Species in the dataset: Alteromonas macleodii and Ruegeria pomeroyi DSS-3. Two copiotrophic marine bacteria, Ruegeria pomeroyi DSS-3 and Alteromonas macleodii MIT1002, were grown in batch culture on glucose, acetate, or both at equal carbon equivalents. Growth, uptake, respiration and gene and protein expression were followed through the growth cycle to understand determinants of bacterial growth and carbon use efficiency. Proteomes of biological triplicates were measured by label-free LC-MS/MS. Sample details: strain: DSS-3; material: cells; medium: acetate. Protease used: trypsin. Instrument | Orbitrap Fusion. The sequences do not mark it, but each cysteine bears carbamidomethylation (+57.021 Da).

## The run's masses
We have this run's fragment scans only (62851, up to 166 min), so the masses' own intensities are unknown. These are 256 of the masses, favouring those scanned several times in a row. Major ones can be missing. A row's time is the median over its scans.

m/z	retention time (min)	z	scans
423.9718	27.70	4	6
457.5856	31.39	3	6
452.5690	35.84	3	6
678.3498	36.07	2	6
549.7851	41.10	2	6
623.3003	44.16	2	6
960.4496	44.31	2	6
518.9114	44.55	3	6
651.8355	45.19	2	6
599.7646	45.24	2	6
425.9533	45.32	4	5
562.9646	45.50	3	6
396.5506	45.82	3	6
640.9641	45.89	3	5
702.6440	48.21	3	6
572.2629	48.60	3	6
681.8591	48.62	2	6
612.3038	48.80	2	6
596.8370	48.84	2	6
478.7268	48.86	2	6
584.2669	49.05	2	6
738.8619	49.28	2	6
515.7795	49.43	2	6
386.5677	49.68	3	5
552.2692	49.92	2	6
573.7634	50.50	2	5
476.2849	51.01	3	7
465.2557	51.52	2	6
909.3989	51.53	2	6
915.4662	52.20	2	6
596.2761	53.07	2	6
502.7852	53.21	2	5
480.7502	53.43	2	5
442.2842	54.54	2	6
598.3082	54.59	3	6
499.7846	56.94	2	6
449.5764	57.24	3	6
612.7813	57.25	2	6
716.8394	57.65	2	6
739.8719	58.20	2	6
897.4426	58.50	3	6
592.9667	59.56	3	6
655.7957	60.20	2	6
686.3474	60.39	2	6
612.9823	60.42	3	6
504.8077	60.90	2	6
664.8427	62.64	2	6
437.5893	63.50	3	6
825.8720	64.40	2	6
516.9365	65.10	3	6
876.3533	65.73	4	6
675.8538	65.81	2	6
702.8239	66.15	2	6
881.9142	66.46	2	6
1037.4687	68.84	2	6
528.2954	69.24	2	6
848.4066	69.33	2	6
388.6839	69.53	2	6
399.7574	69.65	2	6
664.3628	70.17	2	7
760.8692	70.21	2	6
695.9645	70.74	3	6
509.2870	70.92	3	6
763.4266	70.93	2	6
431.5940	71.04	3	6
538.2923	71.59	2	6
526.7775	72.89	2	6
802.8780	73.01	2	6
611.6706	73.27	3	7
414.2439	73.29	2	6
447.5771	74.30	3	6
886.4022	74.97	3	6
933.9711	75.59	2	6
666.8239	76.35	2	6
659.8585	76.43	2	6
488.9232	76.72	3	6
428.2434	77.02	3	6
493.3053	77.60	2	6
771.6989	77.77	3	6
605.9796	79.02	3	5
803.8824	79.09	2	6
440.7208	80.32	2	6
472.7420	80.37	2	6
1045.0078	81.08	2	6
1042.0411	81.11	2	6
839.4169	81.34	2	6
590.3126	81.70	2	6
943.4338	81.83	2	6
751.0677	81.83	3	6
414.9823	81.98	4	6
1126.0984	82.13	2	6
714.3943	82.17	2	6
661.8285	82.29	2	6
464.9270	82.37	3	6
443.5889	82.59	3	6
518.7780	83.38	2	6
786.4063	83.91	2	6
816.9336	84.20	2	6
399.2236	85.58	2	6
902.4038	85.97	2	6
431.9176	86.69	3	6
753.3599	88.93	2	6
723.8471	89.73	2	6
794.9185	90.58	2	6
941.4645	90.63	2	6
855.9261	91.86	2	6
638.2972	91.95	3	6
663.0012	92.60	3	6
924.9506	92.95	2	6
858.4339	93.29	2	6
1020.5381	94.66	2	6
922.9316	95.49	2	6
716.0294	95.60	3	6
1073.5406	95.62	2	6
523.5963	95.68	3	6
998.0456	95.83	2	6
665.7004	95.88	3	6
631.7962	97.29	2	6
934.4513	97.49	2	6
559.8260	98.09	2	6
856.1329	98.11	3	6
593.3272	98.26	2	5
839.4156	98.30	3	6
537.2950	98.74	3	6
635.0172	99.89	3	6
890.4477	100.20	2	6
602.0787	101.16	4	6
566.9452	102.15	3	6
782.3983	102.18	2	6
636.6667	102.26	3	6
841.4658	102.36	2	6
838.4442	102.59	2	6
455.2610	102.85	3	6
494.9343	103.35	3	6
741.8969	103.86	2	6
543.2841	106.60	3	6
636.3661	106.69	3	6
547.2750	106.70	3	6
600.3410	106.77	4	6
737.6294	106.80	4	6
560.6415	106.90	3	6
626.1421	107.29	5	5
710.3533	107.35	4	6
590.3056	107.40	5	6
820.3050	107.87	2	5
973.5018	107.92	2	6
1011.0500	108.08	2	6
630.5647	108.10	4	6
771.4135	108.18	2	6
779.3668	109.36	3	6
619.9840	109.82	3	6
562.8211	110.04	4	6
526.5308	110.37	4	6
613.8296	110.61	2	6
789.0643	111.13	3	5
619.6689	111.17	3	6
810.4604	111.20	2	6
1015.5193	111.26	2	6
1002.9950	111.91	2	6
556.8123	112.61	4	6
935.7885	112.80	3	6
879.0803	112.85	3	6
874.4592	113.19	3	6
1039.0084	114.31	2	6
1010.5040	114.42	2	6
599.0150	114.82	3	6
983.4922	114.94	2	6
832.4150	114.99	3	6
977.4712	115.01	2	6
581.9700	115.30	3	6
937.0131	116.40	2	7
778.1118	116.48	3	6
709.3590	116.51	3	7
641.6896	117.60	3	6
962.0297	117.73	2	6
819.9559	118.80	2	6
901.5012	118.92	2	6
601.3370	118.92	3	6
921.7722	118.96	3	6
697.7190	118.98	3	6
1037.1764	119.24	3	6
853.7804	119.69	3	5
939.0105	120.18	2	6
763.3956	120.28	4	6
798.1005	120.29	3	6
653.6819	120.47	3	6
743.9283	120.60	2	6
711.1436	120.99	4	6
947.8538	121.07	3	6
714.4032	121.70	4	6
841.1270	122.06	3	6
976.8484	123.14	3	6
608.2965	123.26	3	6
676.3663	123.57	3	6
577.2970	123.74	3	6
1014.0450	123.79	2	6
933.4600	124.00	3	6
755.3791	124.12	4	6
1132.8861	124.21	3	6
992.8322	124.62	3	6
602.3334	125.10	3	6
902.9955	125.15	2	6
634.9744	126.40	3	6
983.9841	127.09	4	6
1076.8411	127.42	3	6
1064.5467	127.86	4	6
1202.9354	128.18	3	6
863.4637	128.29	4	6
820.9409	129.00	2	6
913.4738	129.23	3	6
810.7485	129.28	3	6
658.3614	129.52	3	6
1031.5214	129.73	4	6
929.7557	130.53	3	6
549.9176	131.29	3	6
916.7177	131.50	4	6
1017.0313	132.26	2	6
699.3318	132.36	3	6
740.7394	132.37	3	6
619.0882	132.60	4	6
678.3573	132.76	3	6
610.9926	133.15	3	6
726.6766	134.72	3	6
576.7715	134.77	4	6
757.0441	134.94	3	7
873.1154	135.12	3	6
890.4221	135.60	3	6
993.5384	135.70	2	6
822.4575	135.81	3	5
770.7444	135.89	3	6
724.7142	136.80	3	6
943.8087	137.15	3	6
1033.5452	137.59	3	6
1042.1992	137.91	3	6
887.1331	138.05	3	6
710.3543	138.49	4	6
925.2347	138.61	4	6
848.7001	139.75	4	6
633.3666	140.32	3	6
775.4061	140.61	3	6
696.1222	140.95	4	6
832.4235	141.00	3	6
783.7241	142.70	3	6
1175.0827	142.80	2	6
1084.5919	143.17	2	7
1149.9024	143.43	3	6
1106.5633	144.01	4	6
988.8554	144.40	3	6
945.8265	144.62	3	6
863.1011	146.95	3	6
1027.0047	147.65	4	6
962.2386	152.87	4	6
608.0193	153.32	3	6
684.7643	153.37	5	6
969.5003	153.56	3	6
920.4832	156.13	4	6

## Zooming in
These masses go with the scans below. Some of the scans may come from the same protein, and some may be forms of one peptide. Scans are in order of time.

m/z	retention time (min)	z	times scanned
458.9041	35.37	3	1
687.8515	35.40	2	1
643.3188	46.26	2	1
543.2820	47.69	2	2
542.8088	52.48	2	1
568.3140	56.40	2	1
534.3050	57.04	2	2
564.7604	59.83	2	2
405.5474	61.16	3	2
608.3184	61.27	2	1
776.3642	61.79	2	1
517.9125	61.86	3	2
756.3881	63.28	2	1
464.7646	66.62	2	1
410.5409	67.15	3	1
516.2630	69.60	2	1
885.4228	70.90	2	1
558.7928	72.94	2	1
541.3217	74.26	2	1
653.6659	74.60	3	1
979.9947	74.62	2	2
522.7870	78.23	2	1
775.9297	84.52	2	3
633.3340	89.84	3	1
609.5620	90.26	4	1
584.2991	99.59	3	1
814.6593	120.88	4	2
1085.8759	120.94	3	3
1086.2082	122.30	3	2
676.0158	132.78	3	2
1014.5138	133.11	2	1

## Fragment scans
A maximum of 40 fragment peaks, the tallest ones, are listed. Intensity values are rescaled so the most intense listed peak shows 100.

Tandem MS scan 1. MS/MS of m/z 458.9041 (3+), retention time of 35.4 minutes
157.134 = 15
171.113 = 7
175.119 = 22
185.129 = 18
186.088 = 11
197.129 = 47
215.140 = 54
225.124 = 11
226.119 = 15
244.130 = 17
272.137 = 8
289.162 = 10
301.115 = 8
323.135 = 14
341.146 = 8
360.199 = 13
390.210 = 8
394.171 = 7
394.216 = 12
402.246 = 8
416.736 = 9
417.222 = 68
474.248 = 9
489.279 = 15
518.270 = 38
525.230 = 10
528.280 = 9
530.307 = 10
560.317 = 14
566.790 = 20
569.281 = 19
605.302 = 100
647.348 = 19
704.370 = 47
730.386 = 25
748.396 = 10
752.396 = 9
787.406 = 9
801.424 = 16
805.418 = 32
Sequences that fit: {"ELANDKVSTGANR": "high, 99%"}
Ions assigned:
* 605.302 = y6
* 417.222 = y4
* 215.140 = a2
* 704.370 = y7
* 518.270 = y5
* 175.119 = y1
* 566.790 = y11²⁺
* 185.129 = internal-LA
* 244.130 = internal-DK
* 157.134 = internal-LA-CO
* 360.199 = y3
* 186.088 = internal-AN
* 225.124 = b2-H2O
* 525.230 = b5-H2O
* 289.162 = y2
* 474.248 = y9²⁺
* 416.736 = y8²⁺
* 752.396 = b7-H2O
* 301.115 = internal-AND
* 272.137 = y2-NH3
Likely interfering peptide: IGTSAVQSR [z=2] - b2 171.113, y3 390.210, y4 489.279, y5 560.317, y6 647.348, y7 748.396, y8 805.418

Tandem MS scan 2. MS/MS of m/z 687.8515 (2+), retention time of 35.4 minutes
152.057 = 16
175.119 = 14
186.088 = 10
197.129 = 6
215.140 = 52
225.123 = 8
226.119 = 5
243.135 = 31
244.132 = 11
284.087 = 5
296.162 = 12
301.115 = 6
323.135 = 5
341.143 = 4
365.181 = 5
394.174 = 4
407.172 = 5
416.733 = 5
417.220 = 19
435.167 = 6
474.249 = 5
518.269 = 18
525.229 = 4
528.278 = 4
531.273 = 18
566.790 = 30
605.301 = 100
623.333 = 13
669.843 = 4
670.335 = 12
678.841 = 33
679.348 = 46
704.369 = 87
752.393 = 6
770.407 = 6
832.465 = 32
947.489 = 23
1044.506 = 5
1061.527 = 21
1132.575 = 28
The same neutral mass as scan 1, at another charge and at about the same time. Shared peaks include that scan's y1, y4, y5, y6, y7, y8²⁺, y9²⁺ and y11²⁺.
Sequences that fit: {"ELANDKVSTGANR": "high, 99%"}
Ions assigned:
* 605.301 = y6
* 704.369 = y7
* 215.140 = a2
* 832.465 = y8
* 243.135 = b2
* 566.790 = y11²⁺
* 1132.575 = y11
* 947.489 = y9
* 1061.527 = y10
* 417.220 = y4
* 518.269 = y5
* 531.273 = y10²⁺
* 175.119 = y1
* 623.333 = y12²⁺
* 296.162 = b3-H2O
* 244.132 = internal-DK
* 186.088 = internal-AN
* 225.123 = b2-H2O
* 301.115 = internal-AND
* 752.393 = b7-H2O
* 770.407 = b7
* 1044.506 = y10-NH3
* 474.249 = y9²⁺
* 416.733 = y8²⁺
* 525.229 = b5-H2O

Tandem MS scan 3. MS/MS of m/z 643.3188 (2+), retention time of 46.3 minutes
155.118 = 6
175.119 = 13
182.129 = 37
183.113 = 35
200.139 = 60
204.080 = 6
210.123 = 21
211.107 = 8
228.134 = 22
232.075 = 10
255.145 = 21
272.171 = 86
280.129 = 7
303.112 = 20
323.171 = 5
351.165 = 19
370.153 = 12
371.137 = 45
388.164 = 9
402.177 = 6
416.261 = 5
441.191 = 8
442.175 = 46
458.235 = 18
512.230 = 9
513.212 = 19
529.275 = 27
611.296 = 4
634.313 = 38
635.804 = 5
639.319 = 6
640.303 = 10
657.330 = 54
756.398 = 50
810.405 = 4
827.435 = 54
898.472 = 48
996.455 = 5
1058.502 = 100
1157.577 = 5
Sequences that fit: {"QVCAAVQAGEPR": "high, 99%"}
Ions assigned:
* 1058.502 = y10
* 272.171 = y2
* 200.139 = a2
* 657.330 = y6
* 827.435 = y8
* 756.398 = y7
* 898.472 = y9
* 442.175 = b4-NH3
* 371.137 = b3-NH3
* 634.313 = precursor-H2O²⁺
* 529.275 = y5
* 228.134 = b2
* 210.123 = b2-H2O
* 255.145 = y2-NH3
* 303.112 = internal-CAA
* 513.212 = b5-NH3
* 458.235 = y4
* 175.119 = y1
* 370.153 = b3-H2O
* 640.303 = y6-NH3
* 232.075 = internal-CA
* 512.230 = b5-H2O
* 388.164 = b3
* 211.107 = b2-NH3
* 441.191 = b4-H2O
* 204.080 = internal-CA-CO
* 402.177 = internal-VCAA
* 639.319 = y6-H2O
* 1157.577 = y11
* 996.455 = b10-H2O
* 611.296 = b6-H2O

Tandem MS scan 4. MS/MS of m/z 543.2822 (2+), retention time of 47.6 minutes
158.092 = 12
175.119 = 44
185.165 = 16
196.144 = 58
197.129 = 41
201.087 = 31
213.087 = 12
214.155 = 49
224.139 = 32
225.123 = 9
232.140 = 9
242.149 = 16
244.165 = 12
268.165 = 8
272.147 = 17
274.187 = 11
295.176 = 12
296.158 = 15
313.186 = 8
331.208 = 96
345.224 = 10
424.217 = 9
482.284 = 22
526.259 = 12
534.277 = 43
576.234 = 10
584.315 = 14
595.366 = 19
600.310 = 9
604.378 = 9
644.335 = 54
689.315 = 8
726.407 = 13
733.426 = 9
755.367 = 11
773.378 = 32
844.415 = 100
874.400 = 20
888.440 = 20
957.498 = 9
Sequences that fit: {"QLAETPDGVR": "high, 99%"}
Ions assigned:
* 844.415 = y8
* 331.208 = y3
* 644.335 = y6
* 214.155 = a2
* 175.119 = y1
* 534.277 = precursor-H2O²⁺
* 773.378 = y7
* 224.139 = b2-H2O
* 201.087 = internal-AE
* 272.147 = y5²⁺
* 242.149 = b2
* 296.158 = b3-NH3
* 295.176 = b3-H2O
* 213.087 = internal-PD
* 158.092 = y1-NH3
* 274.187 = y2
* 225.123 = b2-NH3
* 424.217 = b4-H2O
* 957.498 = y9
* 313.186 = b3

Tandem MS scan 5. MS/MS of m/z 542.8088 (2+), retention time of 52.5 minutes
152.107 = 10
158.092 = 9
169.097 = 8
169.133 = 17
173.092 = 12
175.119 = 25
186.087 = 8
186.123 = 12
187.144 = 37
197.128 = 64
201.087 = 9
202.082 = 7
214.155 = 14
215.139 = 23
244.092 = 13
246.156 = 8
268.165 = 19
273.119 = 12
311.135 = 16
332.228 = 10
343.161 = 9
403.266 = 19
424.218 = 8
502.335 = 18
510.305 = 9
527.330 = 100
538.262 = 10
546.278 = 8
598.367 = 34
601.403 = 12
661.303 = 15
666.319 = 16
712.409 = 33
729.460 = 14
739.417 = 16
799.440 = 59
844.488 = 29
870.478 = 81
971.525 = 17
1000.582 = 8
Sequences that fit: {"LTASNAPALAR": "high, 99%"}
Ions assigned:
* 527.330 = y5
* 870.478 = y9
* 197.128 = b2-H2O
* 799.440 = y8
* 187.144 = a2
* 598.367 = y6
* 712.409 = y7
* 175.119 = y1
* 215.139 = b2
* 268.165 = b3-H2O
* 971.525 = y10
* 273.119 = internal-ASN
* 173.092 = internal-TA
* 158.092 = y1-NH3
* 510.305 = y5-NH3
* 246.156 = y2
* 169.097 = internal-AP
* 186.087 = internal-NA
* 202.082 = internal-SN

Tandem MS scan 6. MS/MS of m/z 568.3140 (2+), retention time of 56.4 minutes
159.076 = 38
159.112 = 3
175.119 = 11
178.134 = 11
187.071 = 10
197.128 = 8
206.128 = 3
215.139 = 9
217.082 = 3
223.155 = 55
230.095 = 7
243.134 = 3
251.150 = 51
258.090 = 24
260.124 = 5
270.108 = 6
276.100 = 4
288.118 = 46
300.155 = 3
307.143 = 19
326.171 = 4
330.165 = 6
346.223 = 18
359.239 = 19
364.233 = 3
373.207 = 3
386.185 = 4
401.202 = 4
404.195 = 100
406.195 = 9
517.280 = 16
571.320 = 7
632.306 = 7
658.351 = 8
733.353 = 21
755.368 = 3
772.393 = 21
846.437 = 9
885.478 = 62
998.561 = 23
Sequences that fit: {"HLLNSPDIAR": "high, 99%"}
Ions assigned:
* 885.478 = y8
* 223.155 = a2
* 251.150 = b2
* 998.561 = y9
* 772.393 = y7
* 359.239 = y3
* 346.223 = b3-H2O
* 175.119 = y1
* 658.351 = y6
* 571.320 = y5
* 326.171 = internal-PDI
* 364.233 = b3
* 300.155 = internal-DIA
* 755.368 = y7-NH3
Likely interfering peptide: TGEITDIPCK [z=2] - b2 159.076, b3 288.118, y2 307.143, b4 401.202, y3 404.195, y4 517.280, y5 632.306, y6 733.353, y7 846.437

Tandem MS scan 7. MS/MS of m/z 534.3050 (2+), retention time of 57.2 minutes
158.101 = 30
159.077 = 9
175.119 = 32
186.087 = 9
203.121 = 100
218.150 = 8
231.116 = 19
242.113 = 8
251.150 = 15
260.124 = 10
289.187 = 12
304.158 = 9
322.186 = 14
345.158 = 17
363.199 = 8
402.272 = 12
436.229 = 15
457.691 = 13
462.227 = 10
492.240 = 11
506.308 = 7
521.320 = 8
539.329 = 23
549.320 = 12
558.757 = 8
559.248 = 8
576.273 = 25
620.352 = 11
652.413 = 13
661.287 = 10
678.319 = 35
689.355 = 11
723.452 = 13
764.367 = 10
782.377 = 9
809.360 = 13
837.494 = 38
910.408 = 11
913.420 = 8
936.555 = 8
Sequences that fit: {"MVNAIHLAAK": "high, 99%"}
Ions assigned:
* 203.121 = a2
* 837.494 = y8
* 539.329 = y5
* 231.116 = b2
* 345.158 = b3
* 251.150 = internal-IH
* 436.229 = internal-NAIH
* 322.186 = internal-AIH
* 652.413 = y6
* 723.452 = y7
* 402.272 = y4
* 289.187 = y3
* 186.087 = internal-NA
* 936.555 = y9
* 218.150 = y2

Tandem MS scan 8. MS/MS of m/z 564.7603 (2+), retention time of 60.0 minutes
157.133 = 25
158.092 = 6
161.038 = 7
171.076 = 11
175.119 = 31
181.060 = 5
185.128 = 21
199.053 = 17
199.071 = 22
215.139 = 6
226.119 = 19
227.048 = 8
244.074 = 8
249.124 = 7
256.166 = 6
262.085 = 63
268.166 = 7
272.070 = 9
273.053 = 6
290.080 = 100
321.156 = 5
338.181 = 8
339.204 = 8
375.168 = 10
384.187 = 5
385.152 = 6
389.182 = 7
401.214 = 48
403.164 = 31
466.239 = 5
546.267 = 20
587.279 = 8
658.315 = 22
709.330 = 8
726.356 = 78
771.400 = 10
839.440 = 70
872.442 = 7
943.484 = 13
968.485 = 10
Sequences that fit: {"CEIYPQYR": "high, 99%"}
Ions assigned:
* 290.080 = b2
* 726.356 = y5
* 839.440 = y6
* 262.085 = a2
* 175.119 = y1
* 403.164 = b3
* 546.267 = y4-NH3
* 226.119 = internal-PQ
* 375.168 = a3
* 968.485 = y7
* 272.070 = b2-H2O
* 338.181 = y2
* 709.330 = y5-NH3
* 389.182 = internal-YPQ
* 158.092 = y1-NH3
* 385.152 = b3-H2O
* 321.156 = y2-NH3
* 466.239 = y3
Likely interfering peptide: AIATLAADPER [z=2] - b2 185.128, b3 256.166, y3 401.214, y5 587.279, y6 658.315, y7 771.400, y8 872.442, y9 943.484

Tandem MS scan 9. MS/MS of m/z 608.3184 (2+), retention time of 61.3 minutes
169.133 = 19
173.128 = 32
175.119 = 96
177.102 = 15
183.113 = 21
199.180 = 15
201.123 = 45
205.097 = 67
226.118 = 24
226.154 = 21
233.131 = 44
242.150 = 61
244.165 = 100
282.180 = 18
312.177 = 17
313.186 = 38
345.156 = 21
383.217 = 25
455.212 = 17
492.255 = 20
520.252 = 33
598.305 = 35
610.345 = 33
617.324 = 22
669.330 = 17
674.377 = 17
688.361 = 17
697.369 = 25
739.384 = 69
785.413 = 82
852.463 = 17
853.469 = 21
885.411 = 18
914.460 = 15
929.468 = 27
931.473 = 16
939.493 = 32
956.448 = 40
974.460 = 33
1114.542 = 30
Sequences that fit: {"FGASIEQVAHR via the M+1 peak": "high, 99%"}
Ions assigned:
* 175.119 = y1
* 739.384 = y6
* 205.097 = b2
* 610.345 = y5
* 939.493 = y8
* 383.217 = y3
* 345.156 = b4-H2O
* 853.469 = y7 13C
* 852.463 = y7
* 312.177 = y2
* 177.102 = a2

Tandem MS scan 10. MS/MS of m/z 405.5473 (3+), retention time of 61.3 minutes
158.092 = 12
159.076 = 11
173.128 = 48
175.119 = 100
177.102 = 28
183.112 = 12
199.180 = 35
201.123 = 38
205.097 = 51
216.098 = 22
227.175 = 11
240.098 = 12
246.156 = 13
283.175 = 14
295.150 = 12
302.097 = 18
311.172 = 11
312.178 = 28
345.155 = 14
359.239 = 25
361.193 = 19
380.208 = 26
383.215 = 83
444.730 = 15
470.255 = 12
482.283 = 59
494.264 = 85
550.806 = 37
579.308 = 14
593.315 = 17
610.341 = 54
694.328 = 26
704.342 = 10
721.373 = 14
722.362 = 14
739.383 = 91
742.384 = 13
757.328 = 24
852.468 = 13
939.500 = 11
Sequences that fit: {"FGASIEQVAHR": "high, 99%"}
Ions assigned:
* 175.119 = y1
* 739.383 = y6
* 383.215 = y3
* 482.283 = y4
* 610.341 = y5
* 205.097 = b2
* 173.128 = internal-SI-CO
* 201.123 = internal-SI
* 177.102 = a2
* 312.178 = y2
* 216.098 = internal-GAS
* 361.193 = y6-H2O²⁺
* 593.315 = y5-NH3
* 722.362 = y6-NH3
* 721.373 = y6-H2O
* 345.155 = b4-H2O
* 852.468 = y7
* 158.092 = y1-NH3
* 295.150 = y2-NH3
* 470.255 = y8²⁺
* 183.112 = internal-SI-H2O
* 159.076 = internal-AS
* 939.500 = y8

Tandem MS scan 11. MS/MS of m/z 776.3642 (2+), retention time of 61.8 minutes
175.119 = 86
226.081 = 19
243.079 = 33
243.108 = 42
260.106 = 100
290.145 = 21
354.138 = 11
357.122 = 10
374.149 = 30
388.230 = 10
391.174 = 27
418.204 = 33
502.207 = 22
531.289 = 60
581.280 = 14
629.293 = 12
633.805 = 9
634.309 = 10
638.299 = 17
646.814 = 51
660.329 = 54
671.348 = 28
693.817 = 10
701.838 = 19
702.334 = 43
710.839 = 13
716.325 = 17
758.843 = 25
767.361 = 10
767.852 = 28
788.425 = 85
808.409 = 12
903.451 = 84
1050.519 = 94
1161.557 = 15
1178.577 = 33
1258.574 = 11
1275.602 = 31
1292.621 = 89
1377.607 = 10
Sequences that fit: {"MQNQFDKELQDR": "high, 99%"}
Ions assigned:
* 260.106 = b2
* 1050.519 = y8
* 1292.621 = y10
* 175.119 = y1
* 788.425 = y6
* 903.451 = y7
* 531.289 = y4
* 660.329 = y5
* 646.814 = y10²⁺
* 702.334 = y11-NH3²⁺
* 243.108 = internal-QN
* 243.079 = b2-NH3
* 1178.577 = y9
* 418.204 = y3
* 1275.602 = y10-NH3
* 374.149 = b3
* 767.852 = precursor-NH3²⁺
* 502.207 = b4
* 290.145 = y2
* 701.838 = y11-H2O²⁺
* 638.299 = y10-NH3²⁺
* 1161.557 = y9-NH3
* 581.280 = y9-NH3²⁺
* 710.839 = y11²⁺
* 767.361 = precursor-H2O²⁺
* 1377.607 = b11
* 357.122 = b3-NH3

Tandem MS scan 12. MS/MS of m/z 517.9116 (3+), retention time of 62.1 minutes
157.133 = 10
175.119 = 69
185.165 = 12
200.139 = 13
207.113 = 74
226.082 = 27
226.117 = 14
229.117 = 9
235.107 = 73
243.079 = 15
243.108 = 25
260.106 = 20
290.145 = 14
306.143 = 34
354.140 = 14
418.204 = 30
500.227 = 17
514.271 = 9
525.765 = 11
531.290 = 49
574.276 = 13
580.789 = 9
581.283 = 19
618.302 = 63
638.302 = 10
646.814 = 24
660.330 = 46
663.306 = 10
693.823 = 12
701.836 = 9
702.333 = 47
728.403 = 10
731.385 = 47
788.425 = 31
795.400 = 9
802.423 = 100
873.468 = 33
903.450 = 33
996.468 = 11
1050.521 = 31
The same neutral mass as scan 11, at another charge and at about the same time. Shared peaks include scan 11's y2, y3, y4, y5, y6, y7, y8 and y10²⁺.
Sequences that fit: {"MQNQFDKELQDR": "high, 99%"}
Ions assigned:
* 175.119 = y1
* 531.290 = y4
* 702.333 = y11-NH3²⁺
* 660.330 = y5
* 903.450 = y7
* 788.425 = y6
* 1050.521 = y8
* 418.204 = y3
* 243.108 = internal-QN
* 646.814 = y10²⁺
* 260.106 = b2
* 581.283 = y9-NH3²⁺
* 243.079 = b2-NH3
* 290.145 = y2
* 525.765 = y8²⁺
* 638.302 = y10-NH3²⁺
* 580.789 = y9-H2O²⁺
* 701.836 = y11-H2O²⁺

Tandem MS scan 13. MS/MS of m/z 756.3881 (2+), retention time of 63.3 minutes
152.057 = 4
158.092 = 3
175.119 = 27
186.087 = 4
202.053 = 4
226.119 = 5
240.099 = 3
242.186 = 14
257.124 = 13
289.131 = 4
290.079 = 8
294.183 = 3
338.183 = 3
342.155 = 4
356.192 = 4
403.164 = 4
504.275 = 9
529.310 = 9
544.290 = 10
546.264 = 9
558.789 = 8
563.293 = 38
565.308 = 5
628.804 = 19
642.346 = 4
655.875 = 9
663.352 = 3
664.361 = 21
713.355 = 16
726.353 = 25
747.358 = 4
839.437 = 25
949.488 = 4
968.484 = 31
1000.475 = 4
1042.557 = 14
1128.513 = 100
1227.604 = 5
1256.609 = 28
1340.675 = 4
Compared with scan 8, the neutral mass is about 383.26 Da heavier. The peaks in common include scan 8's y1, y2, y5, y6 and y7.
Sequences that fit: {"AAIKCEIYPQYR": "high, 99%"}
Ions assigned:
* 1128.513 = y8
* 563.293 = y4
* 968.484 = y7
* 1256.609 = y9
* 175.119 = y1
* 726.353 = y5
* 839.437 = y6
* 628.804 = y9²⁺
* 242.186 = internal-IK
* 544.290 = b5
* 546.264 = y4-NH3
* 290.079 = internal-CE
* 226.119 = internal-PQ
* 403.164 = internal-CEI
* 289.131 = internal-KC
* 949.488 = b8
* 158.092 = y1-NH3
* 338.183 = y2

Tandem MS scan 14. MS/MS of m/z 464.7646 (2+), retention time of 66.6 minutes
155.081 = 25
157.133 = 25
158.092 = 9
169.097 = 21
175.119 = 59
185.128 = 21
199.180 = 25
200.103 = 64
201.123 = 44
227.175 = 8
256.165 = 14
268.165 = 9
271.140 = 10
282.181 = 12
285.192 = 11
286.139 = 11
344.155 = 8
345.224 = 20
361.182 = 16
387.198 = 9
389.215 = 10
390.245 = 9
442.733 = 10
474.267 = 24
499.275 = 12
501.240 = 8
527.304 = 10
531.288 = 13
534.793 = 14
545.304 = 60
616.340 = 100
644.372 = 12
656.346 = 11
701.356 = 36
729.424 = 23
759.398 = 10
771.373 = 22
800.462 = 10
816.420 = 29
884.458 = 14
Sequences that fit: {"GAALAALADR": "high, 99%"}
Ions assigned:
* 616.340 = y6
* 200.103 = b3
* 545.304 = y5
* 175.119 = y1
* 157.133 = internal-AL-CO
* 474.267 = y4
* 729.424 = y7
* 185.128 = internal-AL
* 361.182 = y3
* 256.165 = internal-AAL
* 800.462 = y8
* 158.092 = y1-NH3
* 344.155 = y3-NH3
Likely interfering peptide: IGDLADGIR [z=2] - b3 286.139, y3 345.224, y5 531.288, y6 644.372, y7 759.398, y8 816.420

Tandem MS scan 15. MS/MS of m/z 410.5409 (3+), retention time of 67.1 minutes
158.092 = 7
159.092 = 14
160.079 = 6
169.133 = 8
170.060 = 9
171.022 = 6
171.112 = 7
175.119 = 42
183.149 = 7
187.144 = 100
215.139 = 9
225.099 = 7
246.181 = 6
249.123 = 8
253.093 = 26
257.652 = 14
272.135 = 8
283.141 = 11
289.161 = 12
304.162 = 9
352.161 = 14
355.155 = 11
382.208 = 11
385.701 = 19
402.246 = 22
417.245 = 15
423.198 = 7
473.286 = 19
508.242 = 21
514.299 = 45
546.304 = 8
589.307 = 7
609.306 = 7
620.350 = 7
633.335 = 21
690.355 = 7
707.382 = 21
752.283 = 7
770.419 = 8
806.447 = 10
Sequences that fit: {"TLGGMHGWGSVK": "fairly high, 90%"}
Ions assigned:
* 187.144 = a2
* 508.242 = y10²⁺
* 633.335 = y6
* 385.701 = y7²⁺
* 159.092 = immonium W
* 215.139 = b2
* 246.181 = y2

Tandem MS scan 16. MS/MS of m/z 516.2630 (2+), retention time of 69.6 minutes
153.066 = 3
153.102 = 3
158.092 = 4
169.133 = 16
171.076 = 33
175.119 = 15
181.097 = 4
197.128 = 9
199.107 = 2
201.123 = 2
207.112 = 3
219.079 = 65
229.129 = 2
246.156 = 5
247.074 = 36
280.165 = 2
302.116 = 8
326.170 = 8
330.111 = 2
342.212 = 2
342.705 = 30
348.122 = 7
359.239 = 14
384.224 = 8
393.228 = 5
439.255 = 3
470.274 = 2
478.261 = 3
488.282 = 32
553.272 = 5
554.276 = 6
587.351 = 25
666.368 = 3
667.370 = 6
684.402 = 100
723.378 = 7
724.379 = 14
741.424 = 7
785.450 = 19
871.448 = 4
Sequences that fit: {"DMTPVELAR": "high, 99%"}
Ions assigned:
* 684.402 = y6
* 219.079 = a2
* 247.074 = b2
* 488.282 = y4
* 342.705 = y6²⁺
* 587.351 = y5
* 785.450 = y7
* 169.133 = internal-PV-CO
* 175.119 = y1
* 359.239 = y3
* 197.128 = internal-PV
* 326.170 = internal-PVE
* 384.224 = y7-H2O²⁺
* 348.122 = b3
* 667.370 = y6-NH3
* 246.156 = y2
* 393.228 = y7²⁺
* 181.097 = internal-TP-H2O
* 158.092 = y1-NH3
* 439.255 = internal-PVEL
* 330.111 = b3-H2O
* 199.107 = internal-TP
* 229.129 = y2-NH3
* 342.212 = y3-NH3
* 470.274 = y4-H2O

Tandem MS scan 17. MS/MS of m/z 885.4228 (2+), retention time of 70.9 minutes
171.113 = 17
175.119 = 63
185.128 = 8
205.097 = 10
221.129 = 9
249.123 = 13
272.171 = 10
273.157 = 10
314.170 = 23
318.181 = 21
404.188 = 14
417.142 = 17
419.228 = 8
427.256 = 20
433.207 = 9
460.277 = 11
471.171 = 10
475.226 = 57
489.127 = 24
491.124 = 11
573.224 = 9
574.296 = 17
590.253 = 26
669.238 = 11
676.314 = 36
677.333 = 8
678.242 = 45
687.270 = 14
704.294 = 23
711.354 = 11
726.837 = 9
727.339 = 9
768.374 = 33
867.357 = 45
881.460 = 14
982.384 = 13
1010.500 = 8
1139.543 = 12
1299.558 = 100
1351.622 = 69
Sequences that fit: {"VAFTPDEEIGHGVNER": "high, 98%"}
Ions assigned:
* 1351.622 = y12
* 175.119 = y1
* 676.314 = y12²⁺
* 768.374 = y7
* 318.181 = b3
* 574.296 = y5
* 171.113 = b2
* 881.460 = y8
* 1139.543 = y10
* 711.354 = y6
* 471.171 = internal-PDEE
* 727.339 = y13²⁺ 13C
* 726.837 = y13²⁺
* 419.228 = b4
* 1010.500 = y9

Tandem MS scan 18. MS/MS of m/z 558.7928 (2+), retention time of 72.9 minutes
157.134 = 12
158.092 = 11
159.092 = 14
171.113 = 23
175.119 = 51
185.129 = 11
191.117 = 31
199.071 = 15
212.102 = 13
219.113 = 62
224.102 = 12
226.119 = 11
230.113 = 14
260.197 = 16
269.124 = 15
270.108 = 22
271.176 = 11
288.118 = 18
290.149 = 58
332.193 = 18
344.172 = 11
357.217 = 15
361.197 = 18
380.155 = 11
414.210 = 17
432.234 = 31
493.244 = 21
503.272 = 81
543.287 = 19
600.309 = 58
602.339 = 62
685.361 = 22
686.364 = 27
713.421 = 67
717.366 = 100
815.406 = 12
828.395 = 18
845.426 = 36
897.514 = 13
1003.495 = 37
Sequences that fit: {"LGTQDVAAWR": "high, 99%"}
Ions assigned:
* 717.366 = y6
* 503.272 = y4
* 602.339 = y5
* 175.119 = y1
* 1003.495 = y9
* 845.426 = y7
* 432.234 = y3
* 171.113 = b2
* 493.244 = y9-H2O²⁺
* 828.395 = y7-NH3
* 361.197 = y2
* 414.210 = y7-H2O²⁺
* 159.092 = immonium W
* 230.113 = internal-TQ
* 212.102 = internal-TQ-H2O
* 344.172 = y2-NH3
* 158.092 = y1-NH3

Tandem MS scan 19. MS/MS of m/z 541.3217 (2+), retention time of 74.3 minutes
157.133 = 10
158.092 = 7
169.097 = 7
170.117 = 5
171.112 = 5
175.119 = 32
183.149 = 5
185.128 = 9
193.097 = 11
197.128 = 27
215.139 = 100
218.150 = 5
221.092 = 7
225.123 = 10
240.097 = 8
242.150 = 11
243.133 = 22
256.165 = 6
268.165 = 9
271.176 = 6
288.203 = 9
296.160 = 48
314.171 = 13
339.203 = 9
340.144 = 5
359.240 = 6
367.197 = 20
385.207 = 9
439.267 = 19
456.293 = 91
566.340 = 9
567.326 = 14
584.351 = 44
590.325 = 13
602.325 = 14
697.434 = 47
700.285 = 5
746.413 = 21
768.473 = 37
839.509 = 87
Sequences that fit: {"EIAALQPALR": "high, 99%"}
Ions assigned:
* 215.139 = a2
* 456.293 = y4
* 839.509 = y8
* 296.160 = b3-H2O
* 697.434 = y6
* 584.351 = y5
* 768.473 = y7
* 175.119 = y1
* 243.133 = b2
* 367.197 = b4-H2O
* 439.267 = y4-NH3
* 567.326 = y5-NH3
* 314.171 = b3
* 242.150 = internal-LQ
* 157.133 = internal-IA-CO
* 225.123 = b2-H2O
* 385.207 = b4
* 185.128 = internal-IA
* 288.203 = y2
* 339.203 = internal-LQP
* 169.097 = internal-PA
* 158.092 = y1-NH3
* 256.165 = internal-IAA
* 359.240 = y3
* 271.176 = y2-NH3

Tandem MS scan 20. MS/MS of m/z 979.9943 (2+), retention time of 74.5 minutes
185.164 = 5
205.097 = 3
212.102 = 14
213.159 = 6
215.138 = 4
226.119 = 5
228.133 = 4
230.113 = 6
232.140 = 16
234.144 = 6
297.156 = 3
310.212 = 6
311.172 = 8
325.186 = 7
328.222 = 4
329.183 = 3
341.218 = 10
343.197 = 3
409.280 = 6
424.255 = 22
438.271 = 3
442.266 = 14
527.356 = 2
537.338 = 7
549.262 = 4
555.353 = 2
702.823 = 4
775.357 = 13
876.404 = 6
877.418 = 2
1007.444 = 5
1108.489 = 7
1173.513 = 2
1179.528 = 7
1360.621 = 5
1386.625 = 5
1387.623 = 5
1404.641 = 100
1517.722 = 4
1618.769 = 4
Sequences that fit: {"IVQTLPQATMTPETTDGR": "high, 99%"}
Ions assigned:
* 1404.641 = y13
* 424.255 = b4-H2O
* 232.140 = y2
* 442.266 = b4
* 212.102 = internal-QT-H2O
* 775.357 = y7
* 341.218 = b3
* 311.172 = internal-VQT-H2O
* 1179.528 = y11
* 1108.489 = y10
* 537.338 = b5-H2O
* 325.186 = internal-QTL-H2O
* 230.113 = internal-QT
* 876.404 = y8
* 213.159 = b2
* 1387.623 = y13-NH3
* 226.119 = internal-PQ
* 185.164 = a2
* 1386.625 = y13-H2O
* 1007.444 = y9
* 1618.769 = y15
* 702.823 = y13²⁺
* 215.138 = internal-TL
* 228.133 = internal-VQ
* 549.262 = y5
* 1517.722 = y14
* 297.156 = internal-PQA
* 343.197 = internal-QTL
* 329.183 = internal-VQT
* 555.353 = b5
* 527.356 = a5

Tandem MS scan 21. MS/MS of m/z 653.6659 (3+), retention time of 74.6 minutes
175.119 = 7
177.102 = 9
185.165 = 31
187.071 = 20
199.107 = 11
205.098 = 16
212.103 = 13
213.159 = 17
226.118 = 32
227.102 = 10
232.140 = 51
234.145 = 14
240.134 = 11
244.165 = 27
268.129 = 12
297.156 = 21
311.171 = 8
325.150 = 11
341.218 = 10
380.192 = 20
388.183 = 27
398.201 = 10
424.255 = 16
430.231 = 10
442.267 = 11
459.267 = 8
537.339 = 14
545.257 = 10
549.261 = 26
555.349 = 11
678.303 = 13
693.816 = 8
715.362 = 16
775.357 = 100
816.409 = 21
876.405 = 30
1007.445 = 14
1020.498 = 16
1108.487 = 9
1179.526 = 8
The same neutral mass as scan 20, at another charge and at about the same time. The peaks in common include that scan's b5, y2, y5, y7, y8, y9, y10 and y11.
Sequences that fit: {"IVQTLPQATMTPETTDGR": "high, 99%"}
Ions assigned:
* 775.357 = y7
* 232.140 = y2
* 226.118 = internal-PQ
* 185.165 = a2
* 876.405 = y8
* 388.183 = y7²⁺
* 549.261 = y5
* 297.156 = internal-PQA
* 213.159 = b2
* 424.255 = b4-H2O
* 1007.445 = y9
* 537.339 = b5-H2O
* 678.303 = y6
* 199.107 = internal-TP
* 442.267 = b4
* 555.349 = b5
* 341.218 = b3
* 398.201 = internal-PQAT
* 227.102 = internal-PE
* 1108.487 = y10
* 693.816 = y13-H2O²⁺
* 1179.526 = y11
* 175.119 = y1

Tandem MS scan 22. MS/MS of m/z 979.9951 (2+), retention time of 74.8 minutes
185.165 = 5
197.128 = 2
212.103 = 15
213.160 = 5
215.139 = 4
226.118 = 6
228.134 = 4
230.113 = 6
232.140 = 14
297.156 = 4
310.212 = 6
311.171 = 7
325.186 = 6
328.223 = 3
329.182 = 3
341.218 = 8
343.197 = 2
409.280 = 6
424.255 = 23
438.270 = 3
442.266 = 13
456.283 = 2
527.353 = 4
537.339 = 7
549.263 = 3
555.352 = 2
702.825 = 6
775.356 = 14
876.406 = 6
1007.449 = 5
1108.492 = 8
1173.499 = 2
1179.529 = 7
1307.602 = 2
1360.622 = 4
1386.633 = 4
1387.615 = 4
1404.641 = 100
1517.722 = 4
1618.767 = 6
Same neutral mass as scan 21, in a different charge state and at about the same time. The peaks in common include scan 21's b5, y2, y5, y7, y8, y9, y10 and y11.
Sequences that fit: {"IVQTLPQATMTPETTDGR": "high, 99%"}
Ions assigned:
* 1404.641 = y13
* 424.255 = b4-H2O
* 212.103 = internal-QT-H2O
* 232.140 = y2
* 775.356 = y7
* 442.266 = b4
* 1108.492 = y10
* 341.218 = b3
* 311.171 = internal-VQT-H2O
* 1179.529 = y11
* 537.339 = b5-H2O
* 325.186 = internal-QTL-H2O
* 230.113 = internal-QT
* 702.825 = y13²⁺
* 876.406 = y8
* 226.118 = internal-PQ
* 1618.767 = y15
* 213.160 = b2
* 1007.449 = y9
* 185.165 = a2
* 1386.633 = y13-H2O
* 1387.615 = y13-NH3
* 228.134 = internal-VQ
* 297.156 = internal-PQA
* 527.353 = a5
* 215.139 = internal-TL
* 1517.722 = y14
* 549.263 = y5
* 329.182 = internal-VQT
* 343.197 = internal-QTL
* 555.352 = b5
* 197.128 = internal-TL-H2O

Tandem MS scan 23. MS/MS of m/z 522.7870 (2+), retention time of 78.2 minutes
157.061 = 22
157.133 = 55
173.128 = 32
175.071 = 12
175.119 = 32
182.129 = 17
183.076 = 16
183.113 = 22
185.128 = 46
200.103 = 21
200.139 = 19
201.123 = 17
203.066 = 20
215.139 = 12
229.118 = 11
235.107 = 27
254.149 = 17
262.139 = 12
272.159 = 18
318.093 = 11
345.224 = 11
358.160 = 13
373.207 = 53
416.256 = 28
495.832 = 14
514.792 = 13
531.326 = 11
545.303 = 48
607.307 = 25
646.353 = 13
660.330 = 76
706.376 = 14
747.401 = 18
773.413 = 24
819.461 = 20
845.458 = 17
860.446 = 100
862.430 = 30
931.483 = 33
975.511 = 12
Sequences that fit: {"LASLDEALGR": "high, 99%"}
Ions assigned:
* 860.446 = y8
* 660.330 = y6
* 157.133 = a2
* 545.303 = y5
* 185.128 = b2
* 931.483 = y9
* 173.128 = internal-SL-CO
* 175.119 = y1
* 773.413 = y7
* 183.113 = internal-SL-H2O
* 272.159 = b3
* 254.149 = b3-H2O
* 201.123 = internal-SL
* 358.160 = internal-LDE
* 345.224 = y3
* 229.118 = internal-LD
Likely interfering peptide: SDDFELDTDDLKR [z=3] - b2 203.066, b3 318.093, y4 531.326, y5 646.353, y6 747.401, y7 862.430, y8 975.511

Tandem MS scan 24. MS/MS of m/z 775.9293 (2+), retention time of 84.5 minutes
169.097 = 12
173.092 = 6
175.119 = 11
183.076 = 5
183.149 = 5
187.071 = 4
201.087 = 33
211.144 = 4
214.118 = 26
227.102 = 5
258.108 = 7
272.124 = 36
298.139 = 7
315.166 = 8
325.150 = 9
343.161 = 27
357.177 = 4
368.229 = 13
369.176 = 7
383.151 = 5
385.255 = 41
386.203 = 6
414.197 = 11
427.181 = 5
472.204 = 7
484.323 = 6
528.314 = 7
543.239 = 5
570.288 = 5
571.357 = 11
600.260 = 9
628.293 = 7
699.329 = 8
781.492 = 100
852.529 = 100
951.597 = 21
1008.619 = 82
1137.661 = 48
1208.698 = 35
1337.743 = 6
Sequences that fit: {"AAAEAEGVAPISVPIR": "high, 99%"}
Ions assigned:
* 852.529 = y8
* 781.492 = y7
* 1008.619 = y10
* 1137.661 = y11
* 385.255 = y3
* 272.124 = internal-AAE
* 1208.698 = y12
* 201.087 = internal-AE
* 343.161 = b4
* 214.118 = b3
* 951.597 = y9
* 368.229 = y3-NH3
* 169.097 = internal-AP
* 414.197 = b5
* 175.119 = y1
* 571.357 = y5
* 325.150 = b4-H2O
* 600.260 = b7
* 699.329 = b8
* 315.166 = a4
* 258.108 = internal-AEG
* 484.323 = y4
* 386.203 = a5
* 173.092 = internal-AE-CO
* 1337.743 = y13
* 183.149 = internal-PI-CO
* 183.076 = internal-AE-H2O
* 543.239 = b6
* 357.177 = internal-AEGV
* 187.071 = internal-EG
* 211.144 = internal-PI

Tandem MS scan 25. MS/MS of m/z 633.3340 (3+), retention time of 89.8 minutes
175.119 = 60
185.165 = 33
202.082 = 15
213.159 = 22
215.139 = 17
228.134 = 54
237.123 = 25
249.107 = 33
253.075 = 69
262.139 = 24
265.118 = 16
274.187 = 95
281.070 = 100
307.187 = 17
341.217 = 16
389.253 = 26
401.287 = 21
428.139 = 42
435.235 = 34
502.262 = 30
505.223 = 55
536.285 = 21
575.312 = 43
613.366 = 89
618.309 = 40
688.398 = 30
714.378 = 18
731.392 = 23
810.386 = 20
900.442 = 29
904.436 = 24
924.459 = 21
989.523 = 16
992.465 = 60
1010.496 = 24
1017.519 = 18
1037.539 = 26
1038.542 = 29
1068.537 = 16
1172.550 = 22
Sequences that fit: {"IGHDLITASGTTLLGADDK": "fairly high, 90%"}
Ions assigned:
* 505.223 = y5
* 618.309 = y6
* 262.139 = y2
* 731.392 = y7
* 536.285 = b5

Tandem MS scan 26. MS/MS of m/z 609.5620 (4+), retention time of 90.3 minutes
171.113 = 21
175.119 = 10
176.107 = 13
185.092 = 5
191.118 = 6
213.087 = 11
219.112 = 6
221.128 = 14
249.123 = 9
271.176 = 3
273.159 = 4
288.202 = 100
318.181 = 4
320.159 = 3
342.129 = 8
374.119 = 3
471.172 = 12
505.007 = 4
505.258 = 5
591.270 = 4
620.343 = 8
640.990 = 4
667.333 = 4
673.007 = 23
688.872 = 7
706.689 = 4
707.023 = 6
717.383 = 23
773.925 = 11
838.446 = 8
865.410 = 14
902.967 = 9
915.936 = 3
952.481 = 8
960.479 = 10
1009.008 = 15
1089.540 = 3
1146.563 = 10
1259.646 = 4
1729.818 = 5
Relative to scan 17, this peptide measures about 665.39 Da heavier. Shared peaks include that scan's b2, b3 and y1. Moved by the same mass, divided by the ion's charge: that scan's y12²⁺ to 1009.008 (y18²⁺ here).
Sequences that fit: {"VAFTPDEEIGHGVNERLPADLR": "high, 99%"}
Ions assigned:
* 288.202 = y2
* 717.383 = y13²⁺
* 673.007 = y18³⁺
* 171.113 = b2
* 1009.008 = y18²⁺
* 221.128 = internal-FT-CO
* 471.172 = internal-PDEE
* 213.087 = internal-PD
* 773.925 = y14²⁺
* 175.119 = y1
* 960.479 = y17²⁺
* 902.967 = y16²⁺
* 249.123 = internal-FT
* 342.129 = internal-PDE
* 620.343 = y11²⁺
* 838.446 = y15²⁺
* 688.872 = y12²⁺
* 219.112 = internal-AF
* 191.118 = internal-AF-CO
* 707.023 = y19³⁺ 13C
* 185.092 = internal-PD-CO
* 318.181 = b3
* 706.689 = y19³⁺
* 320.159 = internal-AFT
* 271.176 = y2-NH3
* 374.119 = internal-DEE

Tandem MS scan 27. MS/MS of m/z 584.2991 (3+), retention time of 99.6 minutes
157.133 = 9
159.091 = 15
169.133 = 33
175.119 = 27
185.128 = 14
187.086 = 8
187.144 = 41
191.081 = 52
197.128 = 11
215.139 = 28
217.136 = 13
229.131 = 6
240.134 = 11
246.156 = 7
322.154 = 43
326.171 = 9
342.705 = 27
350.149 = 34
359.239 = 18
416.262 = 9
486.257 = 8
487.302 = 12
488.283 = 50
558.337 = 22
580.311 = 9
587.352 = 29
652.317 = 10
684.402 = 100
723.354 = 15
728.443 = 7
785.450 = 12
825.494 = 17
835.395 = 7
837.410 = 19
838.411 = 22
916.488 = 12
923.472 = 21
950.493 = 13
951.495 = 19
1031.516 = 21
Against scan 16, the neutral mass is about 719.36 Da heavier. Shared peaks include that scan's y1, y2, y3, y4, y5, y6, y6²⁺ and y7.
Sequences that fit: {"YWLEKDMTPVELAR": "high, 99%"}
Ions assigned:
* 684.402 = y6
* 488.283 = y4
* 322.154 = a2
* 350.149 = b2
* 169.133 = internal-PV-CO
* 587.352 = y5
* 175.119 = y1
* 342.705 = y6²⁺
* 1031.516 = y9
* 359.239 = y3
* 159.091 = immonium W
* 185.128 = internal-LA
* 785.450 = y7
* 916.488 = y8
* 197.128 = internal-PV
* 580.311 = y10²⁺
* 326.171 = internal-PVE
* 157.133 = internal-LA-CO
* 486.257 = internal-LEKD
* 246.156 = y2
* 835.395 = b6
* 229.131 = y2-NH3

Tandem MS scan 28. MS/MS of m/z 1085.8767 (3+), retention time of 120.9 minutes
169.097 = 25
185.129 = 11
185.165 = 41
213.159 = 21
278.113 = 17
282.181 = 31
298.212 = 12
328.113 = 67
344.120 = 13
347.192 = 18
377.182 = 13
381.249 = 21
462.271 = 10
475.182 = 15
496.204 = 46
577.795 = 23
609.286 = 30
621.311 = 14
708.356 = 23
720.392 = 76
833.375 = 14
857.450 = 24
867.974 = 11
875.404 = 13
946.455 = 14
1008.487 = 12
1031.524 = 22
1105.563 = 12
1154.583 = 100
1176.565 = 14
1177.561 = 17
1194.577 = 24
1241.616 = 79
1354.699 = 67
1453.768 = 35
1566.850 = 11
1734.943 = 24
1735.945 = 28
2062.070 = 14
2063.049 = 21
Sequences that fit: {"VIGGYNGGDITFPDDPALVLSPAEHPYLAEK": "fairly high, 90%"}
Ions assigned:
* 1154.583 = y10
* 1241.616 = y11
* 720.392 = y6
* 328.113 = internal-PDD
* 1354.699 = y12
* 496.204 = internal-PDDPA
* 185.165 = a2
* 1453.768 = y13
* 282.181 = internal-PAL
* 609.286 = internal-PDDPAL
* 1735.945 = y16 13C
* 169.097 = internal-PA
* 1194.577 = b12
* 1734.943 = y16
* 857.450 = y7
* 577.795 = y10²⁺
* 1031.524 = y19²⁺
* 213.159 = b2
* 381.249 = internal-PALV
* 347.192 = y3
* 278.113 = internal-YN
* 1177.561 = b12-NH3
* 475.182 = internal-FPDD
* 833.375 = b9
* 1176.565 = b12-H2O
* 621.311 = y11²⁺
* 946.455 = b10
* 344.120 = internal-NGGD
* 867.974 = y16²⁺
* 1566.850 = y14
* 185.129 = internal-AL

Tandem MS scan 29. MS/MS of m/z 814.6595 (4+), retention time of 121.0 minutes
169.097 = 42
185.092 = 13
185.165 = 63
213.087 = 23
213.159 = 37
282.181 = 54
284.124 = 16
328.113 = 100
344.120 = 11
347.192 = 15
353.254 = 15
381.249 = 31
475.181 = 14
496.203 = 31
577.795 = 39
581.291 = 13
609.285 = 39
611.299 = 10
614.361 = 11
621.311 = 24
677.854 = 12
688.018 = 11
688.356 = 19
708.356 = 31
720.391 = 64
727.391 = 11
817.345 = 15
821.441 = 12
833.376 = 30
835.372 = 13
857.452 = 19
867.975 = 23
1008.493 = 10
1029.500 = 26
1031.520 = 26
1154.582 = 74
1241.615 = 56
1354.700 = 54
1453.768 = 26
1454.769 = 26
Same neutral mass as scan 28, at another charge and at about the same time. Recurring here: scan 28's y10, y10²⁺, y11, y11²⁺, y12, y13, y16²⁺ and y19²⁺.
Sequences that fit: {"VIGGYNGGDITFPDDPALVLSPAEHPYLAEK": "fairly high, 90%"}
Ions assigned:
* 328.113 = internal-PDD
* 1154.582 = y10
* 720.391 = y6
* 185.165 = a2
* 1241.615 = y11
* 1354.700 = y12
* 282.181 = internal-PAL
* 169.097 = internal-PA
* 609.285 = internal-PDDPAL
* 577.795 = y10²⁺
* 213.159 = b2
* 381.249 = internal-PALV
* 496.203 = internal-PDDPA
* 833.376 = b9
* 1454.769 = y13 13C
* 1453.768 = y13
* 1029.500 = b11-H2O
* 1031.520 = y19²⁺
* 621.311 = y11²⁺
* 213.087 = internal-PD
* 867.975 = y16²⁺
* 688.356 = y19³⁺ 13C
* 857.452 = y7
* 284.124 = internal-DPA
* 347.192 = y3
* 475.181 = internal-FPDD
* 185.092 = internal-SP
* 677.854 = y12²⁺
* 727.391 = y13²⁺
* 688.018 = y19³⁺
* 344.120 = internal-NGGD

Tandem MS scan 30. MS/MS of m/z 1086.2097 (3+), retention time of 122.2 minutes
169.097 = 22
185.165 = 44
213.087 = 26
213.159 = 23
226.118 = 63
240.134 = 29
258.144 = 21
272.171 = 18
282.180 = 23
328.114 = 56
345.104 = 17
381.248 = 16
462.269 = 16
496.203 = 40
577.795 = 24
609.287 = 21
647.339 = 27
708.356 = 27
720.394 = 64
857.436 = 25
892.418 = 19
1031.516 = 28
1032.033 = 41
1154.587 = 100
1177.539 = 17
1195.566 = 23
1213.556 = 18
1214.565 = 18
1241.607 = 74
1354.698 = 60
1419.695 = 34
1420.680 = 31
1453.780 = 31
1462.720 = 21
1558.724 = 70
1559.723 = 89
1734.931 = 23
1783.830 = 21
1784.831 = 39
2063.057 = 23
Relative to scan 29, the neutral mass is about 1.00 Da heavier. The peaks in common include that scan's y6, y7, y10, y10²⁺, y11, y12, y13 and y19²⁺.
Sequences that fit: {"VIGGYN(+0.98)GGDITFPDDPALVLSPAEHPYLAEK": "medium, 65%", "VIGGYNGGDITFPDDPALVLSPAEHPYLAEK via the M+1 peak": "very low, 10%"}
Ions assigned (best match):
* 1154.587 = y10
* 1241.607 = y11
* 720.394 = y6
* 1354.698 = y12
* 328.114 = internal-PDD
* 185.165 = a2
* 496.203 = internal-PDDPA
* 1453.780 = y13
* 1031.516 = y19²⁺
* 213.087 = internal-PD
* 857.436 = y7
* 577.795 = y10²⁺
* 282.180 = internal-PAL
* 1195.566 = b12
* 213.159 = b2
* 1734.931 = y16
* 169.097 = internal-PA
* 609.287 = internal-PDDPAL
* 258.144 = y2-H2O
* 1177.539 = b12-H2O
* 345.104 = internal-N(+0.98)GGD
* 381.248 = internal-PALV

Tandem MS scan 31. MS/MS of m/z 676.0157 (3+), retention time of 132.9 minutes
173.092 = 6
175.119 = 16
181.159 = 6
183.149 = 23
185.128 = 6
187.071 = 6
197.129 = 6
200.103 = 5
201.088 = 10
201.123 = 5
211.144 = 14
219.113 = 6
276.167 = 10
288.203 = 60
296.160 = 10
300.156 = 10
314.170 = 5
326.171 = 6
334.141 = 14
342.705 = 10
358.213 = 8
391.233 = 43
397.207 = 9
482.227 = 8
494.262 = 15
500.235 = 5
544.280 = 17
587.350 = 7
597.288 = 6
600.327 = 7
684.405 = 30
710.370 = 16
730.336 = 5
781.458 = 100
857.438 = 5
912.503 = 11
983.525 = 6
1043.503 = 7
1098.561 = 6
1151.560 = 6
Sequences that fit: {"EALADPIFADAMPPLADLR": "high, 99%"}
Ions assigned:
* 781.458 = y7
* 288.203 = y2
* 391.233 = y7²⁺
* 684.405 = y6
* 183.149 = internal-PI-CO
* 544.280 = internal-PIFAD
* 710.370 = b7
* 175.119 = y1
* 494.262 = internal-PPLAD
* 211.144 = internal-PI
* 334.141 = internal-FAD
* 912.503 = y8
* 300.156 = internal-LAD
* 201.088 = b2
* 296.160 = b3-H2O
* 342.705 = y6²⁺
* 397.207 = internal-LADP
* 482.227 = b5-H2O
* 358.213 = internal-PIF
* 587.350 = y5
* 1043.503 = b10
* 185.128 = internal-AL
* 326.171 = internal-DPI
* 219.113 = internal-FA
* 1098.561 = y10
* 597.288 = b6
* 187.071 = internal-AD
* 173.092 = a2
* 500.235 = b5
* 857.438 = b8
* 314.170 = b3

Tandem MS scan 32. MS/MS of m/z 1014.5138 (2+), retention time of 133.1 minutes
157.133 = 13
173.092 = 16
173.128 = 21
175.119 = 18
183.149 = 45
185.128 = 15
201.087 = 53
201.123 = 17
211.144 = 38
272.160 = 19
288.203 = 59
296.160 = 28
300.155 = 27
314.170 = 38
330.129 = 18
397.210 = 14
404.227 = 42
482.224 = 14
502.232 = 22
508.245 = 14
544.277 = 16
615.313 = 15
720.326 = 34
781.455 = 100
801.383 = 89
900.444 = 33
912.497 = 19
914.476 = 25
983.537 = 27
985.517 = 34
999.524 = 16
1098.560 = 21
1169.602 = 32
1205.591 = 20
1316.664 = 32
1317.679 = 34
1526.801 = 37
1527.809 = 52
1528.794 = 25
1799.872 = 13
Sequences that fit: {"EALADPIFADAMPPLADLR via the M+2 peak": "fairly high, 90%"}
Ions assigned:
* 781.455 = y7
* 288.203 = y2
* 201.087 = b2
* 1527.809 = y14 13C
* 183.149 = internal-PI-CO
* 314.170 = b3
* 211.144 = internal-PI
* 1526.801 = y14
* 1169.602 = y11
* 1316.664 = y12
* 296.160 = b3-H2O
* 300.155 = internal-LAD
* 983.537 = y9
* 1098.560 = y10
* 912.497 = y8
* 175.119 = y1
* 544.277 = internal-PIFAD
* 173.092 = a2
* 185.128 = internal-AL
* 615.313 = internal-PIFADA
* 482.224 = b5-H2O
* 397.210 = internal-LADP
* 157.133 = internal-AL-CO

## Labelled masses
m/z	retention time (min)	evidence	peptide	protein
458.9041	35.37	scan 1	ELANDKVSTGANR	Uncharacterized protein (Q5LV03)
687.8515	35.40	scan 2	ELANDKVSTGANR	Uncharacterized protein (Q5LV03)
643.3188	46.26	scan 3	QVCAAVQAGEPR	pepT
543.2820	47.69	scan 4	QLAETPDGVR	DNA-binding protein, putative (Q5LUG4)
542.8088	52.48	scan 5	LTASNAPALAR	DNA-binding protein, putative (Q5LUG4)
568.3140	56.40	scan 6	HLLNSPDIAR	pepT
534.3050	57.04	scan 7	MVNAIHLAAK	pepT
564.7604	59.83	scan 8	CEIYPQYR	pepT
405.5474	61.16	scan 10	FGASIEQVAHR	DNA-binding protein, putative (Q5LUG4)
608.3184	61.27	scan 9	FGASIEQVAHR via the M+1 peak	DNA-binding protein, putative (Q5LUG4)
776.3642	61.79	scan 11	MQNQFDKELQDR	pepT
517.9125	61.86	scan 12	MQNQFDKELQDR	pepT
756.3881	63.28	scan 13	AAIKCEIYPQYR	pepT
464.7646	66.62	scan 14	GAALAALADR	DNA-binding protein, putative (Q5LUG4)
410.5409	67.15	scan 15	TLGGMHGWGSVK	Uncharacterized protein (Q5LV03)
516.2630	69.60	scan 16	DMTPVELAR	pepT
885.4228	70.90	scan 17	VAFTPDEEIGHGVNER	pepT
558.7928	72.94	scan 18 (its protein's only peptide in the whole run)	LGTQDVAAWR	ActC domain protein (Q5LRN1) (rests on one peptide)
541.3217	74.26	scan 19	EIAALQPALR	Uncharacterized protein (Q5LV03)
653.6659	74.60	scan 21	IVQTLPQATMTPETTDGR	pepT
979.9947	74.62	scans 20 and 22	IVQTLPQATMTPETTDGR	pepT
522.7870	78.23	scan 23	LASLDEALGR	DNA-binding protein, putative (Q5LUG4)
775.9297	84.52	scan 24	AAAEAEGVAPISVPIR	pepT
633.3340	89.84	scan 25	IGHDLITASGTTLLGADDK	pepT
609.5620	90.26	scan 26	VAFTPDEEIGHGVNERLPADLR	pepT
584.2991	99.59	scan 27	YWLEKDMTPVELAR	pepT
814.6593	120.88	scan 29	VIGGYNGGDITFPDDPALVLSPAEHPYLAEK	pepT
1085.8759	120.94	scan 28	VIGGYNGGDITFPDDPALVLSPAEHPYLAEK	pepT
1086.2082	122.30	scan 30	VIGGYN(+0.98)GGDITFPDDPALVLSPAEHPYLAEK (uncertain)	pepT, if the peptide is right
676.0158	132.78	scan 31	EALADPIFADAMPPLADLR	DNA-binding protein, putative (Q5LUG4)
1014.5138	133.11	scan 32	EALADPIFADAMPPLADLR via the M+2 peak	DNA-binding protein, putative (Q5LUG4)

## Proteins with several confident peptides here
- Scans 1, 2, 15 and 19: 3 peptides of Uncharacterized protein (SPO0899, Q5LV03). These scans cover residues 101-110, 248-260 and 306-317 of its 390 residues.
- Scans 3, 6, 7, 8, 11, 12, 13, 16, 17, 20, 21, 22, 24, 25, 26, 27, 28 and 29: 14 peptides of Peptidase T (pepT, Q5LLU1). These scans cover residues 1-12, 97-146, 158-167, 172-193, 236-263, 302-325 and 329-358 of its 412 residues. Scan 30 may belong here too.
- Scans 4, 5, 9, 10, 14, 23, 31 and 32: 6 peptides of DNA-binding protein, putative (SPO1090, Q5LUG4). These scans cover residues 80-109, 125-134, 179-188, 293-303 and 364-373 of its 465 residues.